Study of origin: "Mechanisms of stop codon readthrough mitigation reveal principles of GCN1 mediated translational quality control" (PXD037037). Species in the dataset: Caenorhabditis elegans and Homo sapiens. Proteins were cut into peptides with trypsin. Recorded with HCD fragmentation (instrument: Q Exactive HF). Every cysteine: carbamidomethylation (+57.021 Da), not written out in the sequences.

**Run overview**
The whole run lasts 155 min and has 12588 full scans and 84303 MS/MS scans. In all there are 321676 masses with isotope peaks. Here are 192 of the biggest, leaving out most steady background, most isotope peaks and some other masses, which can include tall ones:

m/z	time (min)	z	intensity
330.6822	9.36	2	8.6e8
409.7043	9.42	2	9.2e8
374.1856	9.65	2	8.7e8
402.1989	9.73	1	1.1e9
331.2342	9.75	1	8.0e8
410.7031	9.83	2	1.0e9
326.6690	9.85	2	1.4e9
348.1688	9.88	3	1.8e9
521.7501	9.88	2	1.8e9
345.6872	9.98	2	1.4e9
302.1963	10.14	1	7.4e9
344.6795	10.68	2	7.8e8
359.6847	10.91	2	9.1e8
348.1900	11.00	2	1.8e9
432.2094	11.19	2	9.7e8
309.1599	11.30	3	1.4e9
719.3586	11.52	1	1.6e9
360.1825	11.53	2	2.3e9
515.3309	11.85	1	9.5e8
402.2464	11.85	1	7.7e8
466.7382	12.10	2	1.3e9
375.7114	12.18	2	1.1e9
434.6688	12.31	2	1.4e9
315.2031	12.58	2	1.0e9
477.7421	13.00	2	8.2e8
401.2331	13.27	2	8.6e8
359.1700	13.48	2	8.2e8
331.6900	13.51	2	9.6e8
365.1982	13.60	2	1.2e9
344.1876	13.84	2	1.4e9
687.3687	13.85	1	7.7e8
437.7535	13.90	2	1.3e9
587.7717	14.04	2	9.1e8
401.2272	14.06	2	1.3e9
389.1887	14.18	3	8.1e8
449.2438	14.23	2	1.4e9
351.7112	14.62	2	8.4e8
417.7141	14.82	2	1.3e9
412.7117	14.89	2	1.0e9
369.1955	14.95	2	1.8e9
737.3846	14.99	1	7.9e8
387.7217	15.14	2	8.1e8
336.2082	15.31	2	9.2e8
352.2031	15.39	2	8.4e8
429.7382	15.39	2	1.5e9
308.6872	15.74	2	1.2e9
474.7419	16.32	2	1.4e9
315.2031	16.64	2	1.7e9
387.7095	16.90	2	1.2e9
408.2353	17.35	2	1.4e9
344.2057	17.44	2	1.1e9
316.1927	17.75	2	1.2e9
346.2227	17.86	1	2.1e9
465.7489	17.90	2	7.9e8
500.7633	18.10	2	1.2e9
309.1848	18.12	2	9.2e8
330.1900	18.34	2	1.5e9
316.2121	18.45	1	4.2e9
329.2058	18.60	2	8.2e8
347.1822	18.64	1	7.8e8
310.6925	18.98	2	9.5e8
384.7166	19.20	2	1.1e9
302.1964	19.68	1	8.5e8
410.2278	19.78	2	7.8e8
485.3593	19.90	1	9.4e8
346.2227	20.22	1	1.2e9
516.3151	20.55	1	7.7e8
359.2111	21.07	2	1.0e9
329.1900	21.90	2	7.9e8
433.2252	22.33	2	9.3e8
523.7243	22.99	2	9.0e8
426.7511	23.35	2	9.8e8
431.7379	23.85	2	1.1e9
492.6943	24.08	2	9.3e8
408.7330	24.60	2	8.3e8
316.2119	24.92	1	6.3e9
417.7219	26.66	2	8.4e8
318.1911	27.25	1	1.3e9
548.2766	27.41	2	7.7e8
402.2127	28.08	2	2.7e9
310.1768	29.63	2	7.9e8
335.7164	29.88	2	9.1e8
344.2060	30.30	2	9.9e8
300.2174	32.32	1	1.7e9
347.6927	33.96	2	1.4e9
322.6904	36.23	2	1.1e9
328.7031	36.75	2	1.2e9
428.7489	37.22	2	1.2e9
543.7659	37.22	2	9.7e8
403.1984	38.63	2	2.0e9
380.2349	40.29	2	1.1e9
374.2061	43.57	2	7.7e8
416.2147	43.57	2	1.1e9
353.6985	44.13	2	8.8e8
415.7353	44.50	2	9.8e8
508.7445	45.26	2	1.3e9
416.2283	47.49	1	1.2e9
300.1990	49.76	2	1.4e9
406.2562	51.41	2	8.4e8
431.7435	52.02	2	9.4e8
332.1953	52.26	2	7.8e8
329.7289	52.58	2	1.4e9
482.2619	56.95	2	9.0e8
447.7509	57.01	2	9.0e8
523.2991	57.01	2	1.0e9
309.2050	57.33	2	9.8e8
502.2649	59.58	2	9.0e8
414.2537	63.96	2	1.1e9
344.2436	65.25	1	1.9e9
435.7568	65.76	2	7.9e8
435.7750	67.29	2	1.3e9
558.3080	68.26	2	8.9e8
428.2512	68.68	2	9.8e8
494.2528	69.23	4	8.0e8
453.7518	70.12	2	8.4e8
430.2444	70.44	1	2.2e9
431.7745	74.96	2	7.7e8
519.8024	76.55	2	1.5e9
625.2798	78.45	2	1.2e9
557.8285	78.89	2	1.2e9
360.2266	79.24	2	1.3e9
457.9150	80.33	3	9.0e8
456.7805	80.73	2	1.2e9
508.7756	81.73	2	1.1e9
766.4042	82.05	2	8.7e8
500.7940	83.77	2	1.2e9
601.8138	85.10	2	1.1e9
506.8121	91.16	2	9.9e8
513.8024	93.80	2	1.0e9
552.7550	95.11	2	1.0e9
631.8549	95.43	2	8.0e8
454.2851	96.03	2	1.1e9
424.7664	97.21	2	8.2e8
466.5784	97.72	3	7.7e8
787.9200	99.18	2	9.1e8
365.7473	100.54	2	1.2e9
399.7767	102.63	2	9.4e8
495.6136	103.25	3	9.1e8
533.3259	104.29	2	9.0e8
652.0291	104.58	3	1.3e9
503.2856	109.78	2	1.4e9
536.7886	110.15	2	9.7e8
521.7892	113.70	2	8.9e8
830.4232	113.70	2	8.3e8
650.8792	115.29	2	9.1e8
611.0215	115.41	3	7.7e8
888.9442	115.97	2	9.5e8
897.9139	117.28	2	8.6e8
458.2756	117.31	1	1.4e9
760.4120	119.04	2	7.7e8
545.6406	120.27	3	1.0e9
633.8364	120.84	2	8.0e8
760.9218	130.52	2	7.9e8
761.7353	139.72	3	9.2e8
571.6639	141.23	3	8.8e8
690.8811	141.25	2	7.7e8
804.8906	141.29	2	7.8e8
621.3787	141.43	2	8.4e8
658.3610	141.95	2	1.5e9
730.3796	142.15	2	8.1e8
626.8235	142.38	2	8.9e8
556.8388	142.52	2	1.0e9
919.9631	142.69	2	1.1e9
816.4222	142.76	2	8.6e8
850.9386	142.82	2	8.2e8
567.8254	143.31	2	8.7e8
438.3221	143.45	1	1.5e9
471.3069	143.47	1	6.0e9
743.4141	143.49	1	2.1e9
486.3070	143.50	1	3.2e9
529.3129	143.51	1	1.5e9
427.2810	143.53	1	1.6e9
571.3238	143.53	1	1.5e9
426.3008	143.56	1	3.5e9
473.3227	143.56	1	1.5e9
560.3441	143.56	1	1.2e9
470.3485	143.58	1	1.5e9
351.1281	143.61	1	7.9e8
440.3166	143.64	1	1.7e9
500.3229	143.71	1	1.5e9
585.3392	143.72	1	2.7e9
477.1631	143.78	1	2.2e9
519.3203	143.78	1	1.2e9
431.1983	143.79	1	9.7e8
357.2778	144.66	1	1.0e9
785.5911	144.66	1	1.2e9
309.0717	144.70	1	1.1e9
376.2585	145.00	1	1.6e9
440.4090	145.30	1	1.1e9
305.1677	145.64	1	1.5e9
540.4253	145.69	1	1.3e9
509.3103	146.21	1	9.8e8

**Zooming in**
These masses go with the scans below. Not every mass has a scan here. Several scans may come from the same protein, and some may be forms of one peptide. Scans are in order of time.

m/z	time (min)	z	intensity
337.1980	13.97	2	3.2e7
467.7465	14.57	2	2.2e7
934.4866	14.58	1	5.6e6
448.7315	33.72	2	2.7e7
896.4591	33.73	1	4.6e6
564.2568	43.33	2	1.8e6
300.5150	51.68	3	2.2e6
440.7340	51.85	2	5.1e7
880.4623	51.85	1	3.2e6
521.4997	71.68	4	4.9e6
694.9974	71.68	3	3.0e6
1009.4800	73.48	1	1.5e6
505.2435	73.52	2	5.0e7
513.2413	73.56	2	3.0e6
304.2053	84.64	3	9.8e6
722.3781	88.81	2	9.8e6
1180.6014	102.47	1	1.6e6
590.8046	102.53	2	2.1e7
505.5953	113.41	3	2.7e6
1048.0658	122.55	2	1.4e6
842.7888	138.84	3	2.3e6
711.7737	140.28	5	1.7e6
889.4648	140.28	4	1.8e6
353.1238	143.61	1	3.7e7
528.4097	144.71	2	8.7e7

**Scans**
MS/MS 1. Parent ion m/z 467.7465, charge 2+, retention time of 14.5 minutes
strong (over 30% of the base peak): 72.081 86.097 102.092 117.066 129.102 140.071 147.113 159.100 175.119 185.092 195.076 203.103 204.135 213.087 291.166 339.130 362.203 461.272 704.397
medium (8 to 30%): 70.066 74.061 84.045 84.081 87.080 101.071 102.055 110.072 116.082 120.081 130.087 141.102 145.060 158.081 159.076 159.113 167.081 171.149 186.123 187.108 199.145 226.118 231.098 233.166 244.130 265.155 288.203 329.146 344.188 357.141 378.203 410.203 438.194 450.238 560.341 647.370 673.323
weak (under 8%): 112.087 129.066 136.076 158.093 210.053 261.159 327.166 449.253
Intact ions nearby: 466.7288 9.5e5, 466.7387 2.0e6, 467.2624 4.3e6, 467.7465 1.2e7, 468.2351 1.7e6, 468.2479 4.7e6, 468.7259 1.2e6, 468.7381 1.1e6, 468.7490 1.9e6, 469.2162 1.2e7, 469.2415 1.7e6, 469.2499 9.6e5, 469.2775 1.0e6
Sequence: ETGSVVASGK, 0.99
From: Innexin-5 (inx-5, Q23027)
Ion assignments:
immonium V: 72.081
immonium T: 74.061
immonium E-H2O: 84.045
immonium K-NH3: 84.081
a1: 102.055
GS-CO internal: 117.066
y1-H2O: 129.102
y1-NH3: 130.087
GS internal: 145.060
y1: 147.113
TG internal: 159.076
VV-CO internal: 171.149
y2-H2O: 186.123
y2-NH3: 187.108
VV internal: 199.145
a2: 203.103
y2: 204.135
b2-H2O: 213.087
GSV-H2O internal: 226.118
b2: 231.098
GSV internal: 244.130
y3: 291.166
b4-H2O: 357.141
y4: 362.203
y5: 461.272
y6: 560.341
y7: 647.370
y8: 704.397

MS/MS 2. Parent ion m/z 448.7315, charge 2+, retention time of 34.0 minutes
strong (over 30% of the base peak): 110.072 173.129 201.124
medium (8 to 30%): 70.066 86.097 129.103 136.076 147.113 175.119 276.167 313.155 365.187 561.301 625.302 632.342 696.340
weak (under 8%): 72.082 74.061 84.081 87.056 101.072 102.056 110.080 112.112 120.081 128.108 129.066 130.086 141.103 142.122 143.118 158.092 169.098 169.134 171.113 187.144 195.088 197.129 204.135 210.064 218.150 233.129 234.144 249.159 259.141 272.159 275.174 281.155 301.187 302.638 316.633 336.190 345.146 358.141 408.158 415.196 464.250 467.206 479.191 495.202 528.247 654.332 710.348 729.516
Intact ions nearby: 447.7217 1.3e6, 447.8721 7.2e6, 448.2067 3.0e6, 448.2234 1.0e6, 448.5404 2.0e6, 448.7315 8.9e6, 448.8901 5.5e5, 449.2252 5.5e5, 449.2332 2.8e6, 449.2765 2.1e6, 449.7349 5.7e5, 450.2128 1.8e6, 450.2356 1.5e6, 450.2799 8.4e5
Sequence: SIAPYM[+15.9949]AK, 0.99
From: NADH dehydrogenase [ubiquinone] 1 alpha subcomplex subunit 8 (ndua-8, Q9BL03)
Ion assignments:
immonium P: 70.066
immonium K-NH3: 84.081
immonium L/I: 86.097
y1-H2O: 129.103
y1-NH3: 130.086
immonium Y: 136.076
AP-CO internal: 141.103
y1: 147.113
AP internal: 169.098
a2: 173.129
b2: 201.124
y2: 218.150
b3: 272.159
y5-CH4SO 2+: 281.155
y3-CH4SO: 301.187
y5 2+: 313.155
y3: 365.187
PYM[+15.9949] internal: 408.158
y4-CH4SO: 464.250
y4: 528.247
y5-CH4SO: 561.301
y5: 625.302
y6-CH4SO: 632.342
y6: 696.340

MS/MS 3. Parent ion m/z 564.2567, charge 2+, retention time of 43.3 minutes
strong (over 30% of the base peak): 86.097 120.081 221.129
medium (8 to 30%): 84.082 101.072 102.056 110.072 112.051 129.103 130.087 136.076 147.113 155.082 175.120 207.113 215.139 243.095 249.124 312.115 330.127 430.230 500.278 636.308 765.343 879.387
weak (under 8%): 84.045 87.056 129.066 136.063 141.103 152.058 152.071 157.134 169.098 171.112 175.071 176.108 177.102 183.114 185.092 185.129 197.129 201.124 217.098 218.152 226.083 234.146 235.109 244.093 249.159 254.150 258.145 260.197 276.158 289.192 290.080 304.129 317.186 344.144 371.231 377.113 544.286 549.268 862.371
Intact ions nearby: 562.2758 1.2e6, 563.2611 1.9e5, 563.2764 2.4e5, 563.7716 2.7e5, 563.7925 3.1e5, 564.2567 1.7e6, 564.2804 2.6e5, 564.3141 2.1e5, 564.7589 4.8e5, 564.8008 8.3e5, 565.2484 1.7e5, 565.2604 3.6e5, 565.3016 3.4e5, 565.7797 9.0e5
Sequence: TFNESCELK, 0.99
From: Innexin-5 (inx-5, Q23027)
Ion assignments:
immonium E-H2O: 84.045
immonium K-NH3: 84.082
immonium L/I: 86.097
immonium N: 87.056
immonium E: 102.056
immonium F: 120.081
y1-H2O: 129.103
y1-NH3: 130.087
y1: 147.113
a2: 221.129
NE-H2O internal: 226.083
NE internal: 244.093
b2: 249.124
y2: 260.197
CE internal: 290.080
y3-H2O: 371.231
ESC internal: 377.113
y4: 549.268
y5: 636.308
y6: 765.343
y7: 879.387

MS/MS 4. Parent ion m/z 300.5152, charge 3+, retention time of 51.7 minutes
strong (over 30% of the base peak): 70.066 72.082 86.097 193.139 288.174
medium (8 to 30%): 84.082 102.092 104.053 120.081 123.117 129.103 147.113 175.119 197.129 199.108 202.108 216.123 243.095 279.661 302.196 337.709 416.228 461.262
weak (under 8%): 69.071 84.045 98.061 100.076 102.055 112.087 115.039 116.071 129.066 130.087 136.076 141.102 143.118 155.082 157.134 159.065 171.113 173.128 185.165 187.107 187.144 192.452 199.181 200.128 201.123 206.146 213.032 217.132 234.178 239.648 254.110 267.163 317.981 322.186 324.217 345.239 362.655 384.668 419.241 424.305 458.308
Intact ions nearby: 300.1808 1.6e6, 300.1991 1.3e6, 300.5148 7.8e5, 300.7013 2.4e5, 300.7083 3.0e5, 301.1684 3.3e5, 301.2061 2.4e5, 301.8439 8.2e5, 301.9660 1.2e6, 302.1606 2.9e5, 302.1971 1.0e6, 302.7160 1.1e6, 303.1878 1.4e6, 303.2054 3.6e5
Sequence: QPVRMLR, 0.80
From: Isoform 2 of Aromatic-L-amino-acid decarboxylase (DDC, P20711-2, Homo sapiens), if the peptide is right
Ion assignments:
immonium P: 70.066
immonium V: 72.082
immonium Q-NH3: 84.045
immonium L/I: 86.097
immonium M: 104.053
immonium R-NH3: 112.087
y1: 175.119
y4 3+: 192.452
y4-NH3 2+: 279.661
y4 2+: 288.174
y5 2+: 337.709
y3: 419.241

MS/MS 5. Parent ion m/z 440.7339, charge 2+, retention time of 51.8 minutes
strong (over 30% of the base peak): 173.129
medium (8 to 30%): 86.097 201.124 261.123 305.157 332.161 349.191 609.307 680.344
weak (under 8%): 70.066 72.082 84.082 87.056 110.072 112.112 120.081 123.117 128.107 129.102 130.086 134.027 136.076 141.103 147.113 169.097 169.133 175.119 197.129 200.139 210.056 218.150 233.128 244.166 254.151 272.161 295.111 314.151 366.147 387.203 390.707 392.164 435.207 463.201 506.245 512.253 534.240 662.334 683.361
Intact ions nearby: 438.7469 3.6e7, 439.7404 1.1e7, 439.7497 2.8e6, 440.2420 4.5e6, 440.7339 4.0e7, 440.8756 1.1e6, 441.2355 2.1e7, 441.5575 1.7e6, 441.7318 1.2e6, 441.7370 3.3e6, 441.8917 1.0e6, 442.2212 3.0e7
Compared with scan 2, the neutral mass is about 16.00 Da lighter. The peaks in common include scan 2's b2, b3, y1 and y2. Moved by the same mass, divided by the ion's charge: that scan's y3 to 349.191, y4 to 512.253, y5 to 609.307, y5 2+ to 305.157, y6 to 680.344.
Sequence: SIAPYMAK, 0.99
From: NADH dehydrogenase [ubiquinone] 1 alpha subcomplex subunit 8 (ndua-8, Q9BL03)
Ion assignments:
immonium P: 70.066
immonium K-NH3: 84.082
immonium L/I: 86.097
y1-H2O: 129.102
y1-NH3: 130.086
immonium Y: 136.076
AP-CO internal: 141.103
y1: 147.113
AP internal: 169.097
a2: 173.129
y2-H2O: 200.139
b2: 201.124
y2: 218.150
PY-CO internal: 233.128
a3: 244.166
b3-H2O: 254.151
PY internal: 261.123
b3: 272.161
YM internal: 295.111
y5 2+: 305.157
y3-NH3: 332.161
y3: 349.191
YMA internal: 366.147
PYM internal: 392.164
APYM internal: 463.201
y4: 512.253
y5: 609.307
y6: 680.344

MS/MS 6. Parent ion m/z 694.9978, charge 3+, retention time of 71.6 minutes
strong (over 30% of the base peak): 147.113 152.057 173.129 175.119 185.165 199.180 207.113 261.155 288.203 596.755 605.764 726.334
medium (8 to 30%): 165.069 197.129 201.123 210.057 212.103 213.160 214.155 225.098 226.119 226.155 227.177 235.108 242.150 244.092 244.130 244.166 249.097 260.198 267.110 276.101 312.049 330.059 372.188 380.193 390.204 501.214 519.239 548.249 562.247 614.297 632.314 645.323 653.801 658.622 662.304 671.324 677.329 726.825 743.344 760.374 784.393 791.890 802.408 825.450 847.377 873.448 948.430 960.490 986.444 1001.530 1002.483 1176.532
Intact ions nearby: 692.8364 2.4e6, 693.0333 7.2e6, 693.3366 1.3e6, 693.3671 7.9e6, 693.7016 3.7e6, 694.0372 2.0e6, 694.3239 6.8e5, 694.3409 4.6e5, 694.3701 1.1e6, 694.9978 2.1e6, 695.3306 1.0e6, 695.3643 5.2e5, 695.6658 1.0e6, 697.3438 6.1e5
Sequence: SFEHLEQDHSIQIEENK, 0.99
From: GPI transamidase component PIG-S (pigs-1, Q22496)
Ion assignments:
y1: 147.113
SI-CO internal: 173.129
SI internal: 201.123
a2: 207.113
IQ-CO internal: 214.155
HS internal: 225.098
b2: 235.108
IQ internal: 242.150
QD internal: 244.092
y2-NH3: 244.130
EH-H2O internal: 249.097
y2: 261.155
EH internal: 267.110
y3-H2O: 372.188
EHL internal: 380.193
y3: 390.204
b4: 501.214
y4: 519.239
b9 2+: 562.247
b10-H2O 2+: 596.755
b10 2+: 605.764
b5: 614.297
y5: 632.314
b11-NH3 2+: 653.801
b11 2+: 662.304
b12 2+: 726.334
y12-NH3 2+: 726.825
b6: 743.344
y6: 760.374
y13 2+: 791.890
y8: 960.490

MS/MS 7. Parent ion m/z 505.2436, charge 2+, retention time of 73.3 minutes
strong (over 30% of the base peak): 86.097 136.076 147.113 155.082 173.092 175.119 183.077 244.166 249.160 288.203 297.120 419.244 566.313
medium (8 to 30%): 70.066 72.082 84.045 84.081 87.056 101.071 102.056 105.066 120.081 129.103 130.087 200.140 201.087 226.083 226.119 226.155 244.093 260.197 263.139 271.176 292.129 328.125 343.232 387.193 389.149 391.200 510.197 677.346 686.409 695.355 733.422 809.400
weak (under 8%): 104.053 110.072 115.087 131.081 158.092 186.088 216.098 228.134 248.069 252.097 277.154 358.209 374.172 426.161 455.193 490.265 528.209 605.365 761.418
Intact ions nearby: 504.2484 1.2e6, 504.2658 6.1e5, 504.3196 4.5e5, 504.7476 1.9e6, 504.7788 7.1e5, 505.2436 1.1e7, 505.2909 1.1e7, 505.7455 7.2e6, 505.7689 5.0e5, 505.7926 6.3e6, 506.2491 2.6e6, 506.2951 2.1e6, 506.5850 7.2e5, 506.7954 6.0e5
Sequence: EANEFMLR, 0.99
From: NADH dehydrogenase [ubiquinone] 1 alpha subcomplex subunit 8 (ndua-8, Q9BL03)
Ion assignments:
immonium E-H2O: 84.045
immonium L/I: 86.097
immonium N: 87.056
a1: 102.056
immonium M: 104.053
immonium F: 120.081
y1-NH3: 158.092
a2: 173.092
y1: 175.119
b2-H2O: 183.077
AN internal: 186.088
b2: 201.087
NE-CO internal: 216.098
NE-H2O internal: 226.083
NE internal: 244.093
y2-NH3: 271.176
y2: 288.203
b3-H2O: 297.120
y3: 419.244
b4-H2O: 426.161
y4: 566.313
y5-H2O: 677.346
y5: 695.355
y6: 809.400

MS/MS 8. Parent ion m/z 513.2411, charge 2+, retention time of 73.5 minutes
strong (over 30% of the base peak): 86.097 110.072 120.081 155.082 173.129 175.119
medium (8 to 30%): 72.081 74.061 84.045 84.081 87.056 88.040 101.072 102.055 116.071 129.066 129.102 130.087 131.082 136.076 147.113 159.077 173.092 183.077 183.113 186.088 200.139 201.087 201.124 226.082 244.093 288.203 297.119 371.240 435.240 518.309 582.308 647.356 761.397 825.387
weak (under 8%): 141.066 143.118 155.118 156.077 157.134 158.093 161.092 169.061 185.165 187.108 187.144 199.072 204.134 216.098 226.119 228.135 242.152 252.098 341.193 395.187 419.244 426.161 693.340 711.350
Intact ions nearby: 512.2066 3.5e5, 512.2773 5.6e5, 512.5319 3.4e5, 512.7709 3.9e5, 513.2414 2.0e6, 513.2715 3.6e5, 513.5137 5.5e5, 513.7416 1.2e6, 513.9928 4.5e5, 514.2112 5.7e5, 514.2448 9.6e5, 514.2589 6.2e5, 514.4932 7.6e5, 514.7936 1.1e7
Against scan 7, this peptide measures about 15.99 Da heavier. The peaks in common include scan 7's b2, y1 and y2. Shifted by that mass: scan 7's y3 to 435.240, y4 to 582.308, y5 to 711.350, y6 to 825.387.
Sequence: EANEFM[+15.9949]LR, 0.99
From: NADH dehydrogenase [ubiquinone] 1 alpha subcomplex subunit 8 (ndua-8, Q9BL03)
Ion assignments:
immonium E-H2O: 84.045
immonium L/I: 86.097
immonium N: 87.056
a1: 102.055
immonium F: 120.081
y1-NH3: 158.093
a2: 173.092
y1: 175.119
b2-H2O: 183.077
b2: 201.087
y2: 288.203
b3-H2O: 297.119
y3-CH4SO: 371.240
b4-H2O: 426.161
y3: 435.240
y4-CH4SO: 518.309
y4: 582.308
y5-CH4SO: 647.356
y5-H2O: 693.340
y5: 711.350
y6-CH4SO: 761.397
y6: 825.387

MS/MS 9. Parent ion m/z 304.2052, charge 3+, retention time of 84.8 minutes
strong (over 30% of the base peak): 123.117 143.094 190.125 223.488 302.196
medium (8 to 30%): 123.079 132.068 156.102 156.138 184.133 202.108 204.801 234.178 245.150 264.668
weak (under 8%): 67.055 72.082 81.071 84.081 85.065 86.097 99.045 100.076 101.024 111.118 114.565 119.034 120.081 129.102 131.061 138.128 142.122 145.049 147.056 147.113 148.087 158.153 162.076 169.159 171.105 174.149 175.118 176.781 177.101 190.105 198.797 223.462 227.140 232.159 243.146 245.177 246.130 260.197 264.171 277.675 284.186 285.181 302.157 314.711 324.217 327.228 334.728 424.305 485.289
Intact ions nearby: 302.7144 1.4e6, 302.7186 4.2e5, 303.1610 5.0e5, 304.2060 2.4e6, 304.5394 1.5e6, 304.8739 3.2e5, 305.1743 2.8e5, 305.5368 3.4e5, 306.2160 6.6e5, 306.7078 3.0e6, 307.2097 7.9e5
Sequence: unassigned

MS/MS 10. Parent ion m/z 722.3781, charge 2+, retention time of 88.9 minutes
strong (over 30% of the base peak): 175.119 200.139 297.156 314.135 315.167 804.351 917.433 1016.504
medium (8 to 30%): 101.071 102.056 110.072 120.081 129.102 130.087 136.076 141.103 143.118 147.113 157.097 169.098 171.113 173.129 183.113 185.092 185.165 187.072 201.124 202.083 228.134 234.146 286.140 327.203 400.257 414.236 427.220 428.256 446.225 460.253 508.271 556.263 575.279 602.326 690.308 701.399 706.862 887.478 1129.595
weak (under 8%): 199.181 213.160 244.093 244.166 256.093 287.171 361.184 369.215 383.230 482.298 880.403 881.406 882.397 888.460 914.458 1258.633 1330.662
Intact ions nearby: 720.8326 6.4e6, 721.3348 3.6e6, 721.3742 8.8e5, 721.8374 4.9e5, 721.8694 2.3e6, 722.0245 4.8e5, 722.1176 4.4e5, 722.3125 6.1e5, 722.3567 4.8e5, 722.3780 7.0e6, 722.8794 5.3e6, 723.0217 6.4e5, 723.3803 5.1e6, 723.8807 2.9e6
Sequence: ISNIVINDDVADR, 0.99
From: GPI transamidase component PIG-S (pigs-1, Q22496)
Ion assignments:
VA-CO internal: 143.118
VA internal: 171.113
a2: 173.129
y1: 175.119
b2-H2O: 183.113
IV-CO internal: 185.165
AD internal: 187.072
NI-CO internal: 200.139
b2: 201.124
SN internal: 202.083
IV internal: 213.160
NI internal: 228.134
DVA internal: 286.140
a3: 287.171
b3-H2O: 297.156
b3: 315.167
NIV internal: 327.203
y3: 361.184
a4: 400.257
SNIV internal: 414.236
b4: 428.256
y4: 460.253
y5: 575.279
y6: 690.308
y7: 804.351
y8: 917.433
y9: 1016.504
y10: 1129.595
y12: 1330.662

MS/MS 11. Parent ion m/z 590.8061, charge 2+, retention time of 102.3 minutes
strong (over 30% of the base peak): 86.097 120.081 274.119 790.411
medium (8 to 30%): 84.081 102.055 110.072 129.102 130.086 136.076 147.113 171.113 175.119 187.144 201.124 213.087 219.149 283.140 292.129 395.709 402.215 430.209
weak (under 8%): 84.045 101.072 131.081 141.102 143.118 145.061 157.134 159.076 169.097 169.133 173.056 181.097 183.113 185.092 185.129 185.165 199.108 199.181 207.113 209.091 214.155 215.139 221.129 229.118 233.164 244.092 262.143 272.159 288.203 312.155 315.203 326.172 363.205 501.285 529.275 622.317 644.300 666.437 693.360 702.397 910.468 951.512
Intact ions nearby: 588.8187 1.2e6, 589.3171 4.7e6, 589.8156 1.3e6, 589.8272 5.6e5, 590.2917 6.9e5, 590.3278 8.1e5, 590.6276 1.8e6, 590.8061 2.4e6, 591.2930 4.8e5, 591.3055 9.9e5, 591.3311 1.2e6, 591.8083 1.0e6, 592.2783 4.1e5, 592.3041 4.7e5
Sequence: GSFVPANFVDK, 0.99
From: Innexin-5 (inx-5, Q23027)
Ion assignments:
immonium K-NH3: 84.081
immonium F: 120.081
y1-H2O: 129.102
y1-NH3: 130.086
b2: 145.061
y1: 147.113
y2: 262.143
b3-H2O: 274.119
PAN internal: 283.140
b3: 292.129
y7 2+: 395.709
PANF internal: 430.209
PANFV internal: 529.275
y5: 622.317
PANFVD internal: 644.300
y6: 693.360
y7: 790.411

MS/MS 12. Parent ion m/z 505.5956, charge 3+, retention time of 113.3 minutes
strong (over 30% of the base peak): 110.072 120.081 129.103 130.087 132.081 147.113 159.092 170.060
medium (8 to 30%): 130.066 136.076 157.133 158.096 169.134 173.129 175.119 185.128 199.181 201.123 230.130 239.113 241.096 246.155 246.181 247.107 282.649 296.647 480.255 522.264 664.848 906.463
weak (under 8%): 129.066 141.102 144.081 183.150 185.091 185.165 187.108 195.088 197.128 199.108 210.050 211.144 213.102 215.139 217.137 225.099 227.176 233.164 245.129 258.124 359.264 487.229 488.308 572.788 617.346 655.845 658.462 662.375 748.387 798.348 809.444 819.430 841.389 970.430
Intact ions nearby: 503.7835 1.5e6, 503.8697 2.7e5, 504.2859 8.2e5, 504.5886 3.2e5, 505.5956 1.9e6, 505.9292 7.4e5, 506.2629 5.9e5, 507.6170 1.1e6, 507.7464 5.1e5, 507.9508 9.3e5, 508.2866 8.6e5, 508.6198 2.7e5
Sequence: WALTHSAMEELVK, 0.99
From: GPI transamidase component PIG-S (pigs-1, Q22496)
Ion assignments:
immonium H: 110.072
y1-H2O: 129.103
y1-NH3: 130.087
y1: 147.113
immonium W: 159.092
a2: 230.130
y2: 246.181
b2: 258.124
y3: 359.264
y4: 488.308
y9 2+: 522.264
y10 2+: 572.788
y5: 617.346
y12-H2O 2+: 655.845
y12 2+: 664.848
y6: 748.387
y7: 819.430
y8: 906.463

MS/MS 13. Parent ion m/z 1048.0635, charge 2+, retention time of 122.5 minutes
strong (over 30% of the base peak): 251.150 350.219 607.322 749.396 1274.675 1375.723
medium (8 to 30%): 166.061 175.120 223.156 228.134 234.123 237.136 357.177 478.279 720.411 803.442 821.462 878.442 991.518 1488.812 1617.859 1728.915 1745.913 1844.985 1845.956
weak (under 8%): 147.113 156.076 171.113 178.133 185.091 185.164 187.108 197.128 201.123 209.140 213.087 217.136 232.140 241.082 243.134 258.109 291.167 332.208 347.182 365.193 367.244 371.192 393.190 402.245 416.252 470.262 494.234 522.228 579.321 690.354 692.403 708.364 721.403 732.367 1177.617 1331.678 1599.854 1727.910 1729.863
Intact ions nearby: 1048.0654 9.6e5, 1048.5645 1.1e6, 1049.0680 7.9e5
Sequence: IHVQEITPSVIEPSYGIGR, 0.99
From: Glycine--tRNA ligase (gars-1, Q10039)
Ion assignments:
GI internal: 171.113
y1: 175.120
PS internal: 185.091
SV internal: 187.108
HV-CO internal: 209.140
a2: 223.156
VQ internal: 228.134
y2: 232.140
HV internal: 237.136
EI internal: 243.134
b2: 251.150
QE internal: 258.109
b3-H2O: 332.208
b3: 350.219
VQE internal: 357.177
HVQ internal: 365.193
QEI internal: 371.192
y4: 402.245
VQEI internal: 470.262
b4: 478.279
HVQE internal: 494.234
b5: 607.322
b6: 720.411
y7-NH3: 732.367
y7: 749.396
b7-H2O: 803.442
b7: 821.462
y8: 878.442
y9: 991.518
y11: 1177.617
y12: 1274.675
y13: 1375.723
y14: 1488.812
y15-H2O: 1599.854
y15: 1617.859
y16-H2O: 1727.910
y16-NH3: 1728.915
y16: 1745.913
y17: 1844.985
b17-H2O: 1845.956

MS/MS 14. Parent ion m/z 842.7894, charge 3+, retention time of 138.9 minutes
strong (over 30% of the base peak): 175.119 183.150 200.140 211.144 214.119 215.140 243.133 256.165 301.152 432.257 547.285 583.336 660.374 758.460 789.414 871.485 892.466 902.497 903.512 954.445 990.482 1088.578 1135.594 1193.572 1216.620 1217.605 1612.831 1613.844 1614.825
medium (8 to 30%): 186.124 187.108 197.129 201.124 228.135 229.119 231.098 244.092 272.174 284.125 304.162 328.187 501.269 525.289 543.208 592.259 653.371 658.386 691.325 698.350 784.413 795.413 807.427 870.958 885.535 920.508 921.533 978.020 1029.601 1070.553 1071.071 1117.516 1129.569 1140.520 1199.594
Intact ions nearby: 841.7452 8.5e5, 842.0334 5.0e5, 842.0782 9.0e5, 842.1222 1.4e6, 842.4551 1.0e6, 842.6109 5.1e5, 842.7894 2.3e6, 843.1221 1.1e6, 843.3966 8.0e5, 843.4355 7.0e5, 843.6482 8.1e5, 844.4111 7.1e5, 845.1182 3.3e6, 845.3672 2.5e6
Sequence: AALESVN[+0.9840]VKPDALQWIEIDERK with an M+1 precursor, 0.55; alternatively AALESVNVKPDALQWIEIDERK with an M+2 precursor, 0.30
Deamidation and a 13C precursor both add about 1 Da.
From: Glutaredoxin-1 (glrx-10, Q9N456)
Ion assignments (first sequence):
b3: 256.165
PDA internal: 284.125
y3: 432.257
y4: 547.285
y5: 660.374
y6: 789.414
y14 2+: 870.958
y7: 902.497
y15 2+: 920.508
y16 2+: 978.020
y8-H2O: 1070.553
y18 2+: 1071.071
y8: 1088.578
y19 2+: 1135.594
y9-NH3: 1199.594
y9: 1216.620
y13: 1612.831
y13 isotope: 1613.844

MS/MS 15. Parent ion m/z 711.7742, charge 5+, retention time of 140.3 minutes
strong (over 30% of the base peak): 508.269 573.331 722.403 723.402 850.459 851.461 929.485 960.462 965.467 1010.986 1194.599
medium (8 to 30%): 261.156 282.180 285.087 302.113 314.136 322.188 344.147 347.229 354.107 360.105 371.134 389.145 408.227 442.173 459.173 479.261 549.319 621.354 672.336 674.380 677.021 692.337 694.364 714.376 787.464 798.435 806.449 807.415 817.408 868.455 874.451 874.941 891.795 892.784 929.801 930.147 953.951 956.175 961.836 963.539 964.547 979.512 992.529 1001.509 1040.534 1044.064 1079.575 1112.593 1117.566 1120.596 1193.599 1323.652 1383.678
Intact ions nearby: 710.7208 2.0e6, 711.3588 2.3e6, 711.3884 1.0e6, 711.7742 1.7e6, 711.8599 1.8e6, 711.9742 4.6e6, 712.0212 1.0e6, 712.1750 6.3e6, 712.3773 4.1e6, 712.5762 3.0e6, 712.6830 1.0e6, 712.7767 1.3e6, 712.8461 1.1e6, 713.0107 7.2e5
Sequence: LVWDSAPLATNYHIQVIHLHENSEITPESLK, 0.90
From: GPI transamidase component PIG-S (pigs-1, Q22496)
Ion assignments:
APL internal: 282.180
PES internal: 314.136
y3: 347.229
WDS-H2O internal: 371.134
WDS internal: 389.145
y5: 573.331
b6: 672.336
y6: 674.380
y12 2+: 692.337
y7: 787.464
y14 2+: 817.408
y23 3+: 891.795
y24 3+: 929.485
y25 3+: 961.836
y18 2+: 1044.064
y19 2+: 1112.593
y10: 1117.566
y12: 1383.678

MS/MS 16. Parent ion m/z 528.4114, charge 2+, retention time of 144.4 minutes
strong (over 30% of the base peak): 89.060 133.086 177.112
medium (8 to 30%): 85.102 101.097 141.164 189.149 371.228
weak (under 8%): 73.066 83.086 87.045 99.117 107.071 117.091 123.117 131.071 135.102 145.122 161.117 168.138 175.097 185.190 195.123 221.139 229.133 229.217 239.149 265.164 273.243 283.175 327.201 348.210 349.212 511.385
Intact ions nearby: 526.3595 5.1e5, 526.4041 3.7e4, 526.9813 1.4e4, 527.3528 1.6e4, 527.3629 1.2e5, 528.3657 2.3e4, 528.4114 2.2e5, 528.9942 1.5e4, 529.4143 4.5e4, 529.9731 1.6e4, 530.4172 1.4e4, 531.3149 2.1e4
Sequence: no reliable match

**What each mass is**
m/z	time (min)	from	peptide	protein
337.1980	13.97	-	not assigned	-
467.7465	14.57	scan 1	ETGSVVASGK	inx-5
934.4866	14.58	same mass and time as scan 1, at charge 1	ETGSVVASGK	inx-5
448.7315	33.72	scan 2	SIAPYM[+15.9949]AK	ndua-8
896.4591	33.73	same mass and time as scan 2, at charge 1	SIAPYM[+15.9949]AK	ndua-8
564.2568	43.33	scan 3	TFNESCELK	inx-5
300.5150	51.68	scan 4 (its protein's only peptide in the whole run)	QPVRMLR (uncertain)	DDC, if the peptide is right (rests on one peptide)
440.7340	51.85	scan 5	SIAPYMAK	ndua-8
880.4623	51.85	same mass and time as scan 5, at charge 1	SIAPYMAK	ndua-8
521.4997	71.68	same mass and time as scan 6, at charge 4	SFEHLEQDHSIQIEENK	pigs-1
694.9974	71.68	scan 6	SFEHLEQDHSIQIEENK	pigs-1
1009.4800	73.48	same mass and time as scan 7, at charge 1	EANEFMLR	ndua-8
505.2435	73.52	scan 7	EANEFMLR	ndua-8
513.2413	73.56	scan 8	EANEFM[+15.9949]LR	ndua-8
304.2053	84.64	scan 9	not assigned	-
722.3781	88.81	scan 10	ISNIVINDDVADR	pigs-1
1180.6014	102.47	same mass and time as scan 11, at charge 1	GSFVPANFVDK	inx-5
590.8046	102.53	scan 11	GSFVPANFVDK	inx-5
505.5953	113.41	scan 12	WALTHSAMEELVK	pigs-1
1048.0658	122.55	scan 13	IHVQEITPSVIEPSYGIGR	gars-1
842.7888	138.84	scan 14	AALESVN[+0.9840]VKPDALQWIEIDERK with an M+1 precursor (uncertain)	glrx-10
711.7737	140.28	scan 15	LVWDSAPLATNYHIQVIHLHENSEITPESLK	pigs-1
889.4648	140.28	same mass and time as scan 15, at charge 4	LVWDSAPLATNYHIQVIHLHENSEITPESLK	pigs-1
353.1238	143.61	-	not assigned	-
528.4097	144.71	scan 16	not assigned	-

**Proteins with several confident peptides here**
- Scans 1, 3 and 11: 3 peptides of Innexin-5 (inx-5, Q23027). These scans cover residues 130-138, 185-194 and 336-346 of its 447 residues.
- Scans 2, 5, 7 and 8: 2 peptides of NADH dehydrogenase [ubiquinone] 1 alpha subcomplex subunit 8 (ndua-8, Q9BL03). These scans cover residues 30-37 and 42-49 of its 183 residues.
- Scans 6, 10, 12 and 15: 4 peptides of GPI transamidase component PIG-S (pigs-1, Q22496). These scans cover residues 142-158, 249-279, 326-338 and 456-468 of its 550 residues.